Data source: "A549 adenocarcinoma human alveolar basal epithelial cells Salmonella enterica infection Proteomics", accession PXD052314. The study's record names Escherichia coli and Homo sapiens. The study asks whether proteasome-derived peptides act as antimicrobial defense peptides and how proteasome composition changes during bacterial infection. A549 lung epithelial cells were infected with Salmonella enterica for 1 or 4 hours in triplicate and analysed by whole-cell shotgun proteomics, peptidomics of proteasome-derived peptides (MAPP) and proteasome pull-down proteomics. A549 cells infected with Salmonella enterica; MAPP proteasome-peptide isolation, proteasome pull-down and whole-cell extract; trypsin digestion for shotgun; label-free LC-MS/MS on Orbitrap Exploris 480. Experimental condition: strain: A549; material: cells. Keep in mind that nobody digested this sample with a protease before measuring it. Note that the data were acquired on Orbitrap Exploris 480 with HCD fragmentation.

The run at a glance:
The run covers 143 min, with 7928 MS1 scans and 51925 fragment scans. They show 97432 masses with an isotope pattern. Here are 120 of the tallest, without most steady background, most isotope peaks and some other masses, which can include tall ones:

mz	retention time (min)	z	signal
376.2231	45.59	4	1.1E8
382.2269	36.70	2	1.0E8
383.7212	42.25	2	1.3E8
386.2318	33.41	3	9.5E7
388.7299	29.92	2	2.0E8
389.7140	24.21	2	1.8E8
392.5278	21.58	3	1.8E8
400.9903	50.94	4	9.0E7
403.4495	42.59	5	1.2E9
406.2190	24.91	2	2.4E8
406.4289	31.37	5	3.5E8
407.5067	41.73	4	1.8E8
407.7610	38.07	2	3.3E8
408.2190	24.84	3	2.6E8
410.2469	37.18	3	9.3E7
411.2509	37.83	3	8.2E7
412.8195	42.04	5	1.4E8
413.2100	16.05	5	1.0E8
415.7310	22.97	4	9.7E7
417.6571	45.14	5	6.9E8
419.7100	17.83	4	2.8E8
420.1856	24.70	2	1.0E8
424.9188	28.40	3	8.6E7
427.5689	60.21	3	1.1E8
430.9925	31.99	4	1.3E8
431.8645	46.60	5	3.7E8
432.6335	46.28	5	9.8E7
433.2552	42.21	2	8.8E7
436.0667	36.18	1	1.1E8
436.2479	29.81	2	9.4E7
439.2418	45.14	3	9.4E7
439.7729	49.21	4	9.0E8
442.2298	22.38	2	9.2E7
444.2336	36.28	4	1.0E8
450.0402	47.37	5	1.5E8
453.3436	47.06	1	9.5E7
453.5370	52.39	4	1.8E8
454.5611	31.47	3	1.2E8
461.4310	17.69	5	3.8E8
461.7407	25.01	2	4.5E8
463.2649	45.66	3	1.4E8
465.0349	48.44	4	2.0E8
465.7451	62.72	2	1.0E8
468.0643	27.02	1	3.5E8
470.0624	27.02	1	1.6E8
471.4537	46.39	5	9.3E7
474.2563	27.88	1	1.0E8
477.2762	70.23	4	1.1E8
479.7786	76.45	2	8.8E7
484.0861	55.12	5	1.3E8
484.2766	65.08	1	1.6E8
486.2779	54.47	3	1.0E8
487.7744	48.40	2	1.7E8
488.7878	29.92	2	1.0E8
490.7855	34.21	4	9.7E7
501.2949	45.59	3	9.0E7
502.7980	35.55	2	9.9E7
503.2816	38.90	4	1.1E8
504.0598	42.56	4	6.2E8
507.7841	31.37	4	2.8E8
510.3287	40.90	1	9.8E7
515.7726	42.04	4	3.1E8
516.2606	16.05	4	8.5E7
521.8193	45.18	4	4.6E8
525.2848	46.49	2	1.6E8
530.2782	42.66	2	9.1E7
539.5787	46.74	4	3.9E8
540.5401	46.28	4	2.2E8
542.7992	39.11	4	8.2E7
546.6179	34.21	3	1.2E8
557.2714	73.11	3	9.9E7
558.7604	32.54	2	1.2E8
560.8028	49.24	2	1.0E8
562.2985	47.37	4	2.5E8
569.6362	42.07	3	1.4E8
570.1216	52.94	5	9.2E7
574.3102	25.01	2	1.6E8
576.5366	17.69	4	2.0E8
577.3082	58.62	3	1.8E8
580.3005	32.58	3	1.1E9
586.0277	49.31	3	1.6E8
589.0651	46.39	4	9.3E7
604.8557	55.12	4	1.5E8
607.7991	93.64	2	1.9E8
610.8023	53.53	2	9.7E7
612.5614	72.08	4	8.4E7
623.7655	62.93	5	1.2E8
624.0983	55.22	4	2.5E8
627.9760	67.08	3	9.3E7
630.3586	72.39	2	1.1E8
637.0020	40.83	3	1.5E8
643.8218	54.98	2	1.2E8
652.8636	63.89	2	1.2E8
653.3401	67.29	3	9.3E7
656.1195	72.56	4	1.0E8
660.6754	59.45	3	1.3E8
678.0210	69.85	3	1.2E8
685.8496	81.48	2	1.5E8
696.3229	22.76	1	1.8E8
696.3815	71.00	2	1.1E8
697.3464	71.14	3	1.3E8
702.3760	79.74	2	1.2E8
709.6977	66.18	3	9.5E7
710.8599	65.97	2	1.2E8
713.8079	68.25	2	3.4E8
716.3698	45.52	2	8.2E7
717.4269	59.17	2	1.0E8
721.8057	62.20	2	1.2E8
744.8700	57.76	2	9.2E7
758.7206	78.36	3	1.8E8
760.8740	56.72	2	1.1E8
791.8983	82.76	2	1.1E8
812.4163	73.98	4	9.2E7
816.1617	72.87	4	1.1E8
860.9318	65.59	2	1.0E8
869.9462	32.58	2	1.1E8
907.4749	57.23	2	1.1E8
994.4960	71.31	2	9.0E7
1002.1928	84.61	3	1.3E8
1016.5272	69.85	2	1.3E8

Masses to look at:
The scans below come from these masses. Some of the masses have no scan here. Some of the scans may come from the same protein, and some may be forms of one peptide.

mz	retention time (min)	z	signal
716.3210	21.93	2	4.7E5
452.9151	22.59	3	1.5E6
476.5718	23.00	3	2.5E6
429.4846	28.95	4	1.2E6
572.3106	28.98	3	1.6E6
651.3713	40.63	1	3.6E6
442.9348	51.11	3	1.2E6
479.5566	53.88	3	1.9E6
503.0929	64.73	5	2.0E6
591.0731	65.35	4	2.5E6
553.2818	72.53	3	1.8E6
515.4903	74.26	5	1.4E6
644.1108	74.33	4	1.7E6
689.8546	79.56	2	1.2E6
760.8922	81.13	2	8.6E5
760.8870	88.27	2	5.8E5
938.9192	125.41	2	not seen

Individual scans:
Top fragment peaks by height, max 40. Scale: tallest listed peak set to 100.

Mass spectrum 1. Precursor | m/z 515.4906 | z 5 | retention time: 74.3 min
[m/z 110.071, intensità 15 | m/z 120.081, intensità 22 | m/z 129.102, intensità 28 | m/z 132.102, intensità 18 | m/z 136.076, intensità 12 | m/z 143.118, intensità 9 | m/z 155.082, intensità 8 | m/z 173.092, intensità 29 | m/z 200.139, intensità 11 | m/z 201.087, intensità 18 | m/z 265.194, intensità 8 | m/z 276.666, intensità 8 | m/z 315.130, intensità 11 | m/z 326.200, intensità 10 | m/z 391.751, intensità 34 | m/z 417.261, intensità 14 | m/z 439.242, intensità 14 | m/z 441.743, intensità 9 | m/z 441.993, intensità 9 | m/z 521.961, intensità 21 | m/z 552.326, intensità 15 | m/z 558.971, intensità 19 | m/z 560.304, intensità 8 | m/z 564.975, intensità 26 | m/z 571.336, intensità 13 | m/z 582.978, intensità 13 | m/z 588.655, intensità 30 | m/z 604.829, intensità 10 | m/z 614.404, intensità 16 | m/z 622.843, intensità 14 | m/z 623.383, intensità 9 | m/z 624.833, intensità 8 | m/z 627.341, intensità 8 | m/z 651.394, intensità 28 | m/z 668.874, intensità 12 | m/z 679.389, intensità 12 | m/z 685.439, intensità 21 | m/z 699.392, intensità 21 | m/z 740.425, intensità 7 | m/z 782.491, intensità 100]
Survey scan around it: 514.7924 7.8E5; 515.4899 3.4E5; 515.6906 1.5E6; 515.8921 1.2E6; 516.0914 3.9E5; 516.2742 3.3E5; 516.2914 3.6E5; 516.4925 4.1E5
Peaks accounted for:
y1: 132.102
y5: 614.404
y6: 685.439
y7: 782.491
y7(2+): 391.751
b2: 201.087
b3: 315.130
b6: 627.341
b7: 740.425
b10(2+): 560.304
b11(2+): 624.833
a2: 173.092
int(KA): 200.139
int(PANR): 439.242
int(PANRI): 552.326
int(PANRIV): 651.394
imm. H: 110.071
Suggested sequence: AENIKALIEHEMKNGIPANRIVL
Estimated probability: 90%
Protein: Acyl-protein thioesterase 2 (LYPLA2, O95372)

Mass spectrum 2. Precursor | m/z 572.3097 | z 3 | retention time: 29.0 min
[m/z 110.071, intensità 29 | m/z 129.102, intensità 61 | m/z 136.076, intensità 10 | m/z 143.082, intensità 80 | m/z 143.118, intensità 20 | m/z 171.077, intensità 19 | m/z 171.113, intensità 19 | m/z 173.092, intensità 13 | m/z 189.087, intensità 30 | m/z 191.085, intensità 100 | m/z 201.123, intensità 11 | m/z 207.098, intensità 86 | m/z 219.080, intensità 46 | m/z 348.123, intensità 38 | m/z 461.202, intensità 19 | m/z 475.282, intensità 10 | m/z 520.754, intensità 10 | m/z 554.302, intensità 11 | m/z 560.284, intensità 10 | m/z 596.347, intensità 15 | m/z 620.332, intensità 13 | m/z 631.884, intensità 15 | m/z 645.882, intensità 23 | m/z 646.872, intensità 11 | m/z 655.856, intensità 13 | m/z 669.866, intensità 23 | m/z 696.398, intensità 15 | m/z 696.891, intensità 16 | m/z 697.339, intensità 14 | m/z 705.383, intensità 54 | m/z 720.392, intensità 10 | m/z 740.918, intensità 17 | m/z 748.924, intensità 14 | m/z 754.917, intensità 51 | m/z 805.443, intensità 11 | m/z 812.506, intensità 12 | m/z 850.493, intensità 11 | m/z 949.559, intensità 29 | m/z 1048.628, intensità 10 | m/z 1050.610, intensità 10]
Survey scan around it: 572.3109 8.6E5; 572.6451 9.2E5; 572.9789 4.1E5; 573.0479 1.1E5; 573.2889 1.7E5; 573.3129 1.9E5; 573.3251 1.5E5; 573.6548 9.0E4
Peaks accounted for:
y2: 207.098
y14(2+): 748.924
b2: 219.080
b3: 348.123
b4: 461.202
b5: 560.284
b6: 697.339
b11(2+): 620.332
b12(2+): 669.866
b13(2+): 705.383
b14(2+): 754.917
b15(2+): 805.443
y2-H2O: 189.087
a2: 191.085
int(AV-CO): 143.118
int(AV): 171.113
int(VT): 201.123
imm. H: 110.071
Suggested sequence: SMELVHKQSKAVAVTS
Estimated probability: 99%
Protein: Cytoplasmic dynein 1 intermediate chain 2 (DYNC1I2, Q13409)

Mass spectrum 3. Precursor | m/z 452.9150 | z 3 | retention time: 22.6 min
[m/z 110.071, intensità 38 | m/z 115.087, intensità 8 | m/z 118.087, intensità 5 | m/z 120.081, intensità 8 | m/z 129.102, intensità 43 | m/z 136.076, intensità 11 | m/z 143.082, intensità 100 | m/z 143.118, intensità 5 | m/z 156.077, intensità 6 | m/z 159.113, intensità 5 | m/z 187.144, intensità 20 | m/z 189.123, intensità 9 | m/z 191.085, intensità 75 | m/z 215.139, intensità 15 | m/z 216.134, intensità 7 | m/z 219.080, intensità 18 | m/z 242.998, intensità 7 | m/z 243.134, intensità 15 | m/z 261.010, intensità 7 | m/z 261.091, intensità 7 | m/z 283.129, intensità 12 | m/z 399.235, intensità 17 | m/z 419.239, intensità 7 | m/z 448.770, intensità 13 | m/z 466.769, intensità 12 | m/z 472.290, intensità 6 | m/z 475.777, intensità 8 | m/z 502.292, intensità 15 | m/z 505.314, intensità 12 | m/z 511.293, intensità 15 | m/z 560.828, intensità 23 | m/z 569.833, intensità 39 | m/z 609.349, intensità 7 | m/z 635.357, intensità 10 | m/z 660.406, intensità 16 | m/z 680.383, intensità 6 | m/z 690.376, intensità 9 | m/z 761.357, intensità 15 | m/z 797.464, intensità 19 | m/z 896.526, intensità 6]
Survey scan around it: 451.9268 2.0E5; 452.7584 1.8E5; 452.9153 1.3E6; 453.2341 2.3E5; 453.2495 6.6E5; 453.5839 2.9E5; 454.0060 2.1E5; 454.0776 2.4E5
Peaks accounted for:
y1: 118.087
y2: 189.123
y3(2+): 159.113
y6: 660.406
y7: 797.464
y7(2+): 399.235
y8: 896.526
y8(2+): 448.770
y9(2+): 505.314
y10(2+): 569.833
y11(2+): 635.357
b2: 219.080
y10-H2O(2+): 560.828
a2: 191.085
int(EL-CO): 215.139
int(SK): 216.134
int(EL): 243.134
int(ME): 261.091
int(KQSK): 472.290
imm. H: 110.071
Suggested sequence: SMELVHKQSKAV
Estimated probability: 99%
Protein: Cytoplasmic dynein 1 intermediate chain 2 (DYNC1I2, Q13409)

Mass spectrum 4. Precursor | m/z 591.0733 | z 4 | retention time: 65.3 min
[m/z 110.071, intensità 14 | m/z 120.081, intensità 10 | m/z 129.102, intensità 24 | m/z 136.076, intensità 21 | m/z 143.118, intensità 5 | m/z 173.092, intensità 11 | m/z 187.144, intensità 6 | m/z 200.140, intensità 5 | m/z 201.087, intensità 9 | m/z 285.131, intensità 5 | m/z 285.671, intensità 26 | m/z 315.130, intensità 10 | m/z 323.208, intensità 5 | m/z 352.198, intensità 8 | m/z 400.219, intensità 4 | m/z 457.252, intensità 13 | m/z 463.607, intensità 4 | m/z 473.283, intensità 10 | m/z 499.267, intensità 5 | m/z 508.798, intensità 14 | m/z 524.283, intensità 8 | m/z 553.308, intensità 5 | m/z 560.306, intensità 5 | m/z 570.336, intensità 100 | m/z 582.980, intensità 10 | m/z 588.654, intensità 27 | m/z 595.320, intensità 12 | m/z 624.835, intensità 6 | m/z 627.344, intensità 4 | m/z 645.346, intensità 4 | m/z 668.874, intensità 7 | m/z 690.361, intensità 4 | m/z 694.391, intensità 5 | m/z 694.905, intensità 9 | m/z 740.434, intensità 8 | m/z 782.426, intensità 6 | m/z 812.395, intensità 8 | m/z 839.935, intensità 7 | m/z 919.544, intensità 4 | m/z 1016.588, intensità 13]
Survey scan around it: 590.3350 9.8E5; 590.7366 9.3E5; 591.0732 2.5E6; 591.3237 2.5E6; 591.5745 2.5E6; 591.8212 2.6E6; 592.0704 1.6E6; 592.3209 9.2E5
Compared with scan 1, this peptide measures about 212.15 Da lighter. Shared peaks include that scan's b2, b3, b6, b7, b10(2+) and b11(2+). Shifted by that mass, divided by the ion's charge: scan 1's y6 to 473.283 (y4 here), y7 to 570.336 (y5 here), y7(2+) to 285.671 (y5(2+) here).
Peaks accounted for:
y4: 473.283
y5: 570.336
y5(2+): 285.671
b2: 201.087
b3: 315.130
b6: 627.344
b7: 740.434
b10(2+): 560.306
b11(2+): 624.835
b12(2+): 690.361
b15(2+): 839.935
y5-NH3: 553.308
a2: 173.092
int(KA): 200.140
imm. H: 110.071
Suggested sequence: AENIKALIEHEMKNGIPANRI
Estimated probability: 99%
Protein: Acyl-protein thioesterase 2 (LYPLA2, O95372)

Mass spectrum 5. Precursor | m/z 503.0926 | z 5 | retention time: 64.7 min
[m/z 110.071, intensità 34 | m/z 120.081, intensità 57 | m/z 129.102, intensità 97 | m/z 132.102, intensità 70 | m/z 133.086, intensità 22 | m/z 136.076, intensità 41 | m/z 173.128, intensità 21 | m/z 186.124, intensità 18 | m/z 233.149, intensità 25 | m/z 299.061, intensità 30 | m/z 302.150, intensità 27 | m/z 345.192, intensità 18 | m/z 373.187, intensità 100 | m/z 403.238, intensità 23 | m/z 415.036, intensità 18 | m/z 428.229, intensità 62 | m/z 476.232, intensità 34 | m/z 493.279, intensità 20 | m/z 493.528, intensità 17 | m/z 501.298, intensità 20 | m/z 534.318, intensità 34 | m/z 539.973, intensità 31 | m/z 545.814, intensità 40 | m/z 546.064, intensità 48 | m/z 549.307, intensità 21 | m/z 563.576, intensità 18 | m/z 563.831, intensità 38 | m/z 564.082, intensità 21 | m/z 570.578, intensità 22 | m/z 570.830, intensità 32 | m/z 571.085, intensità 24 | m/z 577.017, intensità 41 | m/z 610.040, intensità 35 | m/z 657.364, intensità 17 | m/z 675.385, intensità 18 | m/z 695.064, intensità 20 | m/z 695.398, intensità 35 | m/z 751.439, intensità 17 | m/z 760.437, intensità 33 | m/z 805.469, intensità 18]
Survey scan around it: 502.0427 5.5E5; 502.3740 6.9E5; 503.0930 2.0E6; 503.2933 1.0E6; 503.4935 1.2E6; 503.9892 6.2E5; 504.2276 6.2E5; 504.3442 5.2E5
Peaks accounted for:
y1: 132.102
y2: 233.149
b7: 805.469
b7(2+): 403.238
b14(3+): 549.307
b17(3+): 657.364
b18(3+): 695.064
b20(3+): 760.437
imm. H: 110.071
imm. Y: 136.076
b18(3+) M+1: 695.398
Suggested sequence: STIRLPHVKYICPHAPRIPVTL
Estimated probability: 90%
Protein: Acyl-protein thioesterase 2 (LYPLA2, O95372)

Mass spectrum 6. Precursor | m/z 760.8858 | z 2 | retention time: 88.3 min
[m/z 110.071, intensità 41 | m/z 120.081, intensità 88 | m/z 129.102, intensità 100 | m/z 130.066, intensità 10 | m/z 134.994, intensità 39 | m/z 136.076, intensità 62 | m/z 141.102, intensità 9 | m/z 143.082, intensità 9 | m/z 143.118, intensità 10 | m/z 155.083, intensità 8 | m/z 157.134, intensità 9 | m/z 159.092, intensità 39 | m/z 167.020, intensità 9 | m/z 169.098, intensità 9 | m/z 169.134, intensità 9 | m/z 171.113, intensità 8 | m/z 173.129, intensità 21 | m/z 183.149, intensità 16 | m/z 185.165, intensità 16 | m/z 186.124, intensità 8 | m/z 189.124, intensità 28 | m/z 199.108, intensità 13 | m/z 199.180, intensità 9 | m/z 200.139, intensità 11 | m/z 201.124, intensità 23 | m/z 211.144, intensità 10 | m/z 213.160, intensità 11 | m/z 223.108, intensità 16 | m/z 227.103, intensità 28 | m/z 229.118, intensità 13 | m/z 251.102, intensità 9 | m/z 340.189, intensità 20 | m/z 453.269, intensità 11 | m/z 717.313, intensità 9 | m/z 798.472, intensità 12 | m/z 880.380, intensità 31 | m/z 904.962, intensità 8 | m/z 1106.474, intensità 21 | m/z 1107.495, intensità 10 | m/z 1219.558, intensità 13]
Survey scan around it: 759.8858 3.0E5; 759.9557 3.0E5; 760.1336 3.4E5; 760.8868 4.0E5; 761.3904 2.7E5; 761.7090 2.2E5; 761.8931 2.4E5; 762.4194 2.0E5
Peaks accounted for:
y2: 189.124
b2: 229.118
b6: 717.313
b7: 880.380
b9: 1106.474
b10: 1219.558
y2-H2O: 171.113
a2: 201.124
int(PELL): 453.269
imm. Y: 136.076
imm. W: 159.092
Suggested sequence: LDWSSQYPELLVA
Estimated probability: 99%
Protein: Cytoplasmic dynein 1 intermediate chain 2 (DYNC1I2, Q13409)

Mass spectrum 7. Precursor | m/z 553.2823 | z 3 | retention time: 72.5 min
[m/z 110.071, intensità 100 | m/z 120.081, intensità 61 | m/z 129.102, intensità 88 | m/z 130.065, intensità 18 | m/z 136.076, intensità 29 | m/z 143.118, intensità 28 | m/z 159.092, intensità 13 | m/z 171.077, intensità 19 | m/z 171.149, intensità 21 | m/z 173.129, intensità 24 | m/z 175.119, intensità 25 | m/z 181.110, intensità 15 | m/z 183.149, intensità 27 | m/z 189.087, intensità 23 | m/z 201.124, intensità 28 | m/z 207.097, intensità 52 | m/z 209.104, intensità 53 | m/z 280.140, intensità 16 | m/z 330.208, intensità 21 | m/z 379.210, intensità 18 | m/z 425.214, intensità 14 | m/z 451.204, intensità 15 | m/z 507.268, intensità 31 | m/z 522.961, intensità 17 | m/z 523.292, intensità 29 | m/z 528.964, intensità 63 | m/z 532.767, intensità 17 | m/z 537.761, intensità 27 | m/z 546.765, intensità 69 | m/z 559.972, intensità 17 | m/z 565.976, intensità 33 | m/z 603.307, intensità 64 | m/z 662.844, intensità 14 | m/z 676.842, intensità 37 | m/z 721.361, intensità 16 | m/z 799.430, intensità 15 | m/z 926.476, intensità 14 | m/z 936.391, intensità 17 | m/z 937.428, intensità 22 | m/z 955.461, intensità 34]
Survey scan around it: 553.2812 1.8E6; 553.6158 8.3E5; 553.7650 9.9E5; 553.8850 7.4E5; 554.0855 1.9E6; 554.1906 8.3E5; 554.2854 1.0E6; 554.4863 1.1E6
Peaks accounted for:
y2: 207.097
b2: 209.104
b3: 280.140
b4: 379.210
b6: 507.268
b8: 721.361
b10: 955.461
b11(2+): 546.765
b12(2+): 603.307
b13(2+): 676.842
y2-H2O: 189.087
b11-H2O(2+): 537.761
a2: 181.110
int(VT-CO): 173.129
int(VT): 201.124
imm. H: 110.071
imm. F: 120.081
Suggested sequence: HAAVGAVDFSHLFVTS
Estimated probability: 99%
Protein: Cytoplasmic dynein 1 intermediate chain 2 (DYNC1I2, Q13409)

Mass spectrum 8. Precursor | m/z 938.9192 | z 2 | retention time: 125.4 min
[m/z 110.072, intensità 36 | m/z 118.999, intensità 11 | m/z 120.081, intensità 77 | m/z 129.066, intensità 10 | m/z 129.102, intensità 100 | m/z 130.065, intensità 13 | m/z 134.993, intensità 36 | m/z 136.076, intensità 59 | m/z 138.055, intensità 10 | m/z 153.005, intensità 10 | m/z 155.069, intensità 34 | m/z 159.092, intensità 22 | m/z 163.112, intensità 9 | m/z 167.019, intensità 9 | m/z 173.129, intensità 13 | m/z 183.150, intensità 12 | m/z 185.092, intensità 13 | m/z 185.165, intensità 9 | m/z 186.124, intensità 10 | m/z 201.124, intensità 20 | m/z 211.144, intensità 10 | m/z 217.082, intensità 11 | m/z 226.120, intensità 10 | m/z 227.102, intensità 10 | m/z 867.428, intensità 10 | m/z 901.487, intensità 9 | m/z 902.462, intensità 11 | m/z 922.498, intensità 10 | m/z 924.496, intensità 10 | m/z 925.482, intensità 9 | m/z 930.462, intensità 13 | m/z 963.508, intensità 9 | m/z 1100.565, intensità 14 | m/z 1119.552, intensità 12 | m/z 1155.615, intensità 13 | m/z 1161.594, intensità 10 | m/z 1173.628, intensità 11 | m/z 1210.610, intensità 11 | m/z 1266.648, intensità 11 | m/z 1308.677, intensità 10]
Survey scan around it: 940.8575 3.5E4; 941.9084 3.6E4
Peaks accounted for: -
Suggested sequence: no confident match

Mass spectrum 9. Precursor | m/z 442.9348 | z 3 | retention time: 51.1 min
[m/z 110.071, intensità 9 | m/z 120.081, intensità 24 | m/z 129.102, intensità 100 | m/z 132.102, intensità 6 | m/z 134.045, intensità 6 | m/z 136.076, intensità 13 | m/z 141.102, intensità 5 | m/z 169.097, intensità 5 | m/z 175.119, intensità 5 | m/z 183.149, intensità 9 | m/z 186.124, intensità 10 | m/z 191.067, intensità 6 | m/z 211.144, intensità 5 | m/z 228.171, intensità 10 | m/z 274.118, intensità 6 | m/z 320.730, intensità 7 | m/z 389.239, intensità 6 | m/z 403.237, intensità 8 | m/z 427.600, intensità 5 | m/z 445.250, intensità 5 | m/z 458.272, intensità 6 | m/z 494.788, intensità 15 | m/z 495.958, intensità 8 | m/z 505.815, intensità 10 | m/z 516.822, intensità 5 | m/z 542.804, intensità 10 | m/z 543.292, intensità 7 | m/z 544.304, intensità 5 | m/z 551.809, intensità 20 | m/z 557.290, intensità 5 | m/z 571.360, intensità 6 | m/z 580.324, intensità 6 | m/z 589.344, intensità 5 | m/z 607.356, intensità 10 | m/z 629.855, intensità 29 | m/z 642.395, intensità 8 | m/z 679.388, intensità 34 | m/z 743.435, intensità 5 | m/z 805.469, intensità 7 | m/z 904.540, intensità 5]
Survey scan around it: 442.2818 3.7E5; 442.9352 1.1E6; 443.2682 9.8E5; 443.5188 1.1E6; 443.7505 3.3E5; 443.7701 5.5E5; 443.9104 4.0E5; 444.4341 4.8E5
Relative to scan 5, this peptide measures about 1184.64 Da lighter. Shared peaks include that scan's b7, b7(2+) and y1.
Peaks accounted for:
y1: 132.102
b4: 458.272
b5: 571.360
b7: 805.469
b7(2+): 403.237
b8: 904.540
b9(2+): 516.822
b10-H2O(2+): 589.344
imm. H: 110.071
imm. Y: 136.076
Suggested sequence: STIRLPHVKYI
Estimated probability: 99%
Protein: Acyl-protein thioesterase 2 (LYPLA2, O95372)

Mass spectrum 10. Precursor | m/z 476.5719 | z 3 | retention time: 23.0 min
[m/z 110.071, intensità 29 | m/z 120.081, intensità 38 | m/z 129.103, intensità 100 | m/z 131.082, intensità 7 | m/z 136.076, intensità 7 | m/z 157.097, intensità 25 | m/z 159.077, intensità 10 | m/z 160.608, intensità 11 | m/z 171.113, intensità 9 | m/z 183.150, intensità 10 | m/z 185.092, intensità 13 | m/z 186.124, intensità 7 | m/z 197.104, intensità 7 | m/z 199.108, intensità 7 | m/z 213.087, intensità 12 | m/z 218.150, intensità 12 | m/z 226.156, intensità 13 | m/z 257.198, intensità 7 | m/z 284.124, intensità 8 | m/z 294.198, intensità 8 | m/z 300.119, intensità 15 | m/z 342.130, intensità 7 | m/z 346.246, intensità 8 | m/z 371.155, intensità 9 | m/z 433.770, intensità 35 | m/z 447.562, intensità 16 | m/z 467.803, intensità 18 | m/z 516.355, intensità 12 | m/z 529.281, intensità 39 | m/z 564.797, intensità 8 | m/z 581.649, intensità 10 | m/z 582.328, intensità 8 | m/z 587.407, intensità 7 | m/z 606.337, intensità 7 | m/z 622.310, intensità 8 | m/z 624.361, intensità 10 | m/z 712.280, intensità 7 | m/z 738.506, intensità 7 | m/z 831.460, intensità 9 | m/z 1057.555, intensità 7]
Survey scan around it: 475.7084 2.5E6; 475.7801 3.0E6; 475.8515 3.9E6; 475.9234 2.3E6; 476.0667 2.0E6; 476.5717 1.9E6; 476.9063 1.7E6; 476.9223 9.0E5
Peaks accounted for:
y2: 218.150
y3: 346.246
y5: 516.355
y6(2+): 294.198
y8: 831.460
y10: 1057.555
y10(2+): 529.281
y11(2+): 564.797
y12(2+): 622.310
y13(3+): 447.562
b2: 185.092
b3: 300.119
b4: 371.155
b7: 712.280
a2: 157.097
int(PDA): 284.124
int(PED): 342.130
Suggested sequence: SPDAPEDEAGIKKA
Estimated probability: 99%
Protein: Acyl-protein thioesterase 2 (LYPLA2, O95372)

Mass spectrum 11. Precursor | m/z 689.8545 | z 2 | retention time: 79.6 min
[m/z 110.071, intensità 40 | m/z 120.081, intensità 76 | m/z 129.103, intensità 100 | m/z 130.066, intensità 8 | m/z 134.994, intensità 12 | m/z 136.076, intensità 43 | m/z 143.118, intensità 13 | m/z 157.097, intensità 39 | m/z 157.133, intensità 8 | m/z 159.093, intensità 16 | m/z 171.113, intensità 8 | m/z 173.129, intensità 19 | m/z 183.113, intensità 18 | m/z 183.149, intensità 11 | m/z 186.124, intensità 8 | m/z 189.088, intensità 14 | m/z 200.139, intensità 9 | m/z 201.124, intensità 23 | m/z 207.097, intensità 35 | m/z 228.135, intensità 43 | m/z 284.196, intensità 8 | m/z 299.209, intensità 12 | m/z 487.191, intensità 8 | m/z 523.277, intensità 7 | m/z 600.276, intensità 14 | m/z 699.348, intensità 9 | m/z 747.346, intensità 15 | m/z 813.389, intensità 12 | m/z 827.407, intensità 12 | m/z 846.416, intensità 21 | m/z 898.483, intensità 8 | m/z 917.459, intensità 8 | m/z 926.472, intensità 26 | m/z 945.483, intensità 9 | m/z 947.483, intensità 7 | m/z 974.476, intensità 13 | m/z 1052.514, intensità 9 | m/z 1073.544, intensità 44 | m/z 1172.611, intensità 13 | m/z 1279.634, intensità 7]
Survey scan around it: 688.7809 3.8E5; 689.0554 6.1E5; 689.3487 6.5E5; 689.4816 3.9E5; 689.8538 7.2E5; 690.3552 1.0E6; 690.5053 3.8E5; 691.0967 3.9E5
Peaks accounted for:
y2: 207.097
y9: 1052.514
y12: 1279.634
b2: 157.097
b3: 228.135
b8: 813.389
b9: 926.472
b10: 1073.544
b11: 1172.611
y2-H2O: 189.088
a2: 129.103
a3: 200.139
a9: 898.483
int(AV-CO): 143.118
int(AV): 171.113
int(VT-CO): 173.129
int(VT-H2O): 183.113
int(VT): 201.124
int(DFSH): 487.191
imm. H: 110.071
imm. F: 120.081
Suggested sequence: VGAVDFSHLFVTS
Estimated probability: 99%
Protein: Cytoplasmic dynein 1 intermediate chain 2 (DYNC1I2, Q13409)

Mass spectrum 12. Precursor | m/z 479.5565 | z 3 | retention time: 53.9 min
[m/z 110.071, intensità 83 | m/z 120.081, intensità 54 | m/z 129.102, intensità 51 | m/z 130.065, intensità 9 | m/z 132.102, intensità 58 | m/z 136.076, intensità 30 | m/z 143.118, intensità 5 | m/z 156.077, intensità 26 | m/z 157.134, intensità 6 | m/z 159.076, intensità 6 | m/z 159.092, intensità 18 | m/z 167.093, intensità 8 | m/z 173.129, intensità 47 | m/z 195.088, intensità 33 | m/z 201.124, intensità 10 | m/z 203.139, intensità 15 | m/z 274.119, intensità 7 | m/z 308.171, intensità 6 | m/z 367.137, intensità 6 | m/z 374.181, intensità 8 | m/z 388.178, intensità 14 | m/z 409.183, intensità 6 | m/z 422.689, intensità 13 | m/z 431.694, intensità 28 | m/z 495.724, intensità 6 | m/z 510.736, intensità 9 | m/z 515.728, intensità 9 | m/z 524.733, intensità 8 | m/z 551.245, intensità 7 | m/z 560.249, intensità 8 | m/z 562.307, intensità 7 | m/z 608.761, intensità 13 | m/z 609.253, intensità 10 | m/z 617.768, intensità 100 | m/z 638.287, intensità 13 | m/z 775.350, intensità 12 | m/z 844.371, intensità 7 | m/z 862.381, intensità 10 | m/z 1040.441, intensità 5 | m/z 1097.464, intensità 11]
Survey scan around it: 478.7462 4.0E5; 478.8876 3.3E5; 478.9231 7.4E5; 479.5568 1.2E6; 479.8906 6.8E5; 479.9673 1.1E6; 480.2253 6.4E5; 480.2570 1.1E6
Peaks accounted for:
y1: 132.102
y2: 203.139
b2: 195.088
b3: 308.171
b7: 638.287
b8: 775.350
b8(2+): 388.178
b9: 862.381
b9(2+): 431.694
b10(2+): 524.733
b11(2+): 560.249
b12(2+): 617.768
b9-H2O: 844.371
b9-H2O(2+): 422.689
b10-H2O(2+): 515.728
b11-H2O(2+): 551.245
b12-H2O(2+): 608.761
a2: 167.093
int(TG): 159.076
int(SW): 274.119
imm. H: 110.071
imm. W: 159.092
Suggested sequence: HGLGDTGHSWADAL
Estimated probability: 99%
Protein: Acyl-protein thioesterase 2 (LYPLA2, O95372)

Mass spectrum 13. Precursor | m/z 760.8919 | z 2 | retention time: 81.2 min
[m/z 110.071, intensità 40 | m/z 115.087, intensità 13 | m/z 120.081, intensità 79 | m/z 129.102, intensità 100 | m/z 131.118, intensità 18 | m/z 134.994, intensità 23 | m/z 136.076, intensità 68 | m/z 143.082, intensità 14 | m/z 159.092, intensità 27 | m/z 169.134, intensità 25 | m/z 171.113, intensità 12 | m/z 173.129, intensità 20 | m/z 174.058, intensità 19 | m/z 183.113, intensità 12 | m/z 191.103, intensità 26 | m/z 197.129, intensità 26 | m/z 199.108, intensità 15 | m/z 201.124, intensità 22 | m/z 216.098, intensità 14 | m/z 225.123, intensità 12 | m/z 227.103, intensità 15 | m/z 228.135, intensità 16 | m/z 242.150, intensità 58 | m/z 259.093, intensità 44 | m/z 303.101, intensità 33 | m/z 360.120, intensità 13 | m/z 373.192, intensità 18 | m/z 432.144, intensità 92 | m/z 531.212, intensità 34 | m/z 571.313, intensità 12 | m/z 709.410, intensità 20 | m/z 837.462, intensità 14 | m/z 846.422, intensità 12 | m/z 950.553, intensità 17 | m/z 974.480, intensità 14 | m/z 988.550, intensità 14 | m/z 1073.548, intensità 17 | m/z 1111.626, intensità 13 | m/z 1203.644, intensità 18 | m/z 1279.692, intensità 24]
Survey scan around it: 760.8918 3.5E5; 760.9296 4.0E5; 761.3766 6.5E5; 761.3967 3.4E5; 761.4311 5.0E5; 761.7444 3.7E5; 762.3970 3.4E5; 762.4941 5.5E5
Peaks accounted for: -
Suggested sequence: unknown

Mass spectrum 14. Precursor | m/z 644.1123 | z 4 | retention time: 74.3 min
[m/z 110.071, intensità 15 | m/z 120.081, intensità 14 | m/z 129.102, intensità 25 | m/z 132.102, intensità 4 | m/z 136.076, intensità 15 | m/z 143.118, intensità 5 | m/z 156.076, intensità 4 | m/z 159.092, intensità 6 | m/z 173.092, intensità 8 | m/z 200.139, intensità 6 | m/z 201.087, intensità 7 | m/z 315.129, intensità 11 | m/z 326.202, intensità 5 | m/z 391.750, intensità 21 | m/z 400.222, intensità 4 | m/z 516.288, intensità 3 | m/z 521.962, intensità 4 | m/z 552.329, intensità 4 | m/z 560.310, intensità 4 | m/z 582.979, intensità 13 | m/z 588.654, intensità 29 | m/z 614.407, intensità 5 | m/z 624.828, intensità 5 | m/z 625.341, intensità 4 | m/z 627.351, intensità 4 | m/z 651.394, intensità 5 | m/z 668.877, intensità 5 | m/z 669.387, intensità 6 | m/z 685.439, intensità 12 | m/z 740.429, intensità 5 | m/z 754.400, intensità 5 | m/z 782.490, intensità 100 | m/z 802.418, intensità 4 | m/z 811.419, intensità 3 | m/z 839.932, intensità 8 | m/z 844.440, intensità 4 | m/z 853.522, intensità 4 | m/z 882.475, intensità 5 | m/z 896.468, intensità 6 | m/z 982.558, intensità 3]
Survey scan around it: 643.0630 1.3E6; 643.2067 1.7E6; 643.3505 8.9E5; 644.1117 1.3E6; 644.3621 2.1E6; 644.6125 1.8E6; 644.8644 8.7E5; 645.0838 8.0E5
The same neutral mass as scan 1, in a different charge state and at about the same time. Shared peaks include scan 1's b7, b10(2+), b11(2+), y1, y5, y6, y7 and y7(2+).
Peaks accounted for:
y1: 132.102
y5: 614.407
y6: 685.439
y7: 782.490
y7(2+): 391.750
b2: 201.087
b3: 315.129
b6: 627.351
b7: 740.429
b8: 853.522
b9: 982.558
b10(2+): 560.310
b11(2+): 624.828
b13(2+): 754.400
b14(2+): 811.419
b15(2+): 839.932
b16(2+): 896.468
b14-H2O(2+): 802.418
a2: 173.092
int(KA): 200.139
int(PANRI): 552.329
int(PANRIV): 651.394
imm. H: 110.071
Suggested sequence: AENIKALIEHEMKNGIPANRIVL
Estimated probability: 99%
Protein: Acyl-protein thioesterase 2 (LYPLA2, O95372)

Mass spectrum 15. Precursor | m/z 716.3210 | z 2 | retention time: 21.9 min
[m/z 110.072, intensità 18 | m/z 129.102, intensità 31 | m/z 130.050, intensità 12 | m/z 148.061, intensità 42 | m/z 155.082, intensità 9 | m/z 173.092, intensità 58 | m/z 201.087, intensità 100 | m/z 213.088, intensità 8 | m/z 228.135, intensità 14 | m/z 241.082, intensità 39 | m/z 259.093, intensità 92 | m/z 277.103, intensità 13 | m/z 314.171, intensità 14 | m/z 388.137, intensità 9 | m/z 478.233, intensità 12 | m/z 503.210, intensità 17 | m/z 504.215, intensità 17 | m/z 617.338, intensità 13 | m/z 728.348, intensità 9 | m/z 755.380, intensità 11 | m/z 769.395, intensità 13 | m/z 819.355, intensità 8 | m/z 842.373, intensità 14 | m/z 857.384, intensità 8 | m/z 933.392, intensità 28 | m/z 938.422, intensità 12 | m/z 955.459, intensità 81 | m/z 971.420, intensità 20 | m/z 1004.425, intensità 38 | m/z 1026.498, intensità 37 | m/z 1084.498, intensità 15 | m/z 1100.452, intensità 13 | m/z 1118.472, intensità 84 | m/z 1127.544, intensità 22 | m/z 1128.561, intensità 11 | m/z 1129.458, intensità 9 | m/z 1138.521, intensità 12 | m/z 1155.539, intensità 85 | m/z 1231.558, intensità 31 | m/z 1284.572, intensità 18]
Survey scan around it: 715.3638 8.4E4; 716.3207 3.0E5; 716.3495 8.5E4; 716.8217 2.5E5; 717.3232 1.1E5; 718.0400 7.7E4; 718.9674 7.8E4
Peaks accounted for:
y1: 148.061
y2: 277.103
y7: 819.355
y8: 933.392
y9: 1004.425
y10: 1118.472
y11: 1231.558
b2: 201.087
b3: 314.171
b7: 769.395
b9: 955.459
b9(2+): 478.233
b10: 1026.498
b11: 1155.539
b12: 1284.572
y1-H2O: 130.050
y2-H2O: 259.093
y3-H2O: 388.137
y10-H2O: 1100.452
b11-NH3: 1138.521
a2: 173.092
a11: 1127.544
int(IN): 228.135
Suggested sequence: AEINANRADAEEE
Estimated probability: 99%
Protein: Cytoplasmic dynein 1 intermediate chain 2 (DYNC1I2, Q13409)

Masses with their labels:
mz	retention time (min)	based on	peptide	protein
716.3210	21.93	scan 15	AEINANRADAEEE	DYNC1I2
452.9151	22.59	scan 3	SMELVHKQSKAV	DYNC1I2
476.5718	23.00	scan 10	SPDAPEDEAGIKKA	LYPLA2
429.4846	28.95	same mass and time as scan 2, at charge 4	SMELVHKQSKAVAVTS	DYNC1I2
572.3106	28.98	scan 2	SMELVHKQSKAVAVTS	DYNC1I2
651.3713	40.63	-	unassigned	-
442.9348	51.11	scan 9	STIRLPHVKYI	LYPLA2
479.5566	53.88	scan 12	HGLGDTGHSWADAL	LYPLA2
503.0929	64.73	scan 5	STIRLPHVKYICPHAPRIPVTL	LYPLA2
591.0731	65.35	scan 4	AENIKALIEHEMKNGIPANRI	LYPLA2
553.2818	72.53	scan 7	HAAVGAVDFSHLFVTS	DYNC1I2
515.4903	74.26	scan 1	AENIKALIEHEMKNGIPANRIVL	LYPLA2
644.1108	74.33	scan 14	AENIKALIEHEMKNGIPANRIVL	LYPLA2
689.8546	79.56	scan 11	VGAVDFSHLFVTS	DYNC1I2
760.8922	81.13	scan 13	unassigned	-
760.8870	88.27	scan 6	LDWSSQYPELLVA	DYNC1I2
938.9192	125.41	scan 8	unassigned	-

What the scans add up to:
- Scans 1, 4, 5, 9, 10, 12 and 14: 6 peptides of Acyl-protein thioesterase 2 (LYPLA2, O95372). These scans cover residues 31-66 and 82-118 of its 231 residues.
- Scans 2, 3, 6, 7, 11 and 15: 6 peptides of Cytoplasmic dynein 1 intermediate chain 2 (DYNC1I2, Q13409). These scans cover residues 285-297, 421-436, 485-500 and 619-631 of its 638 residues.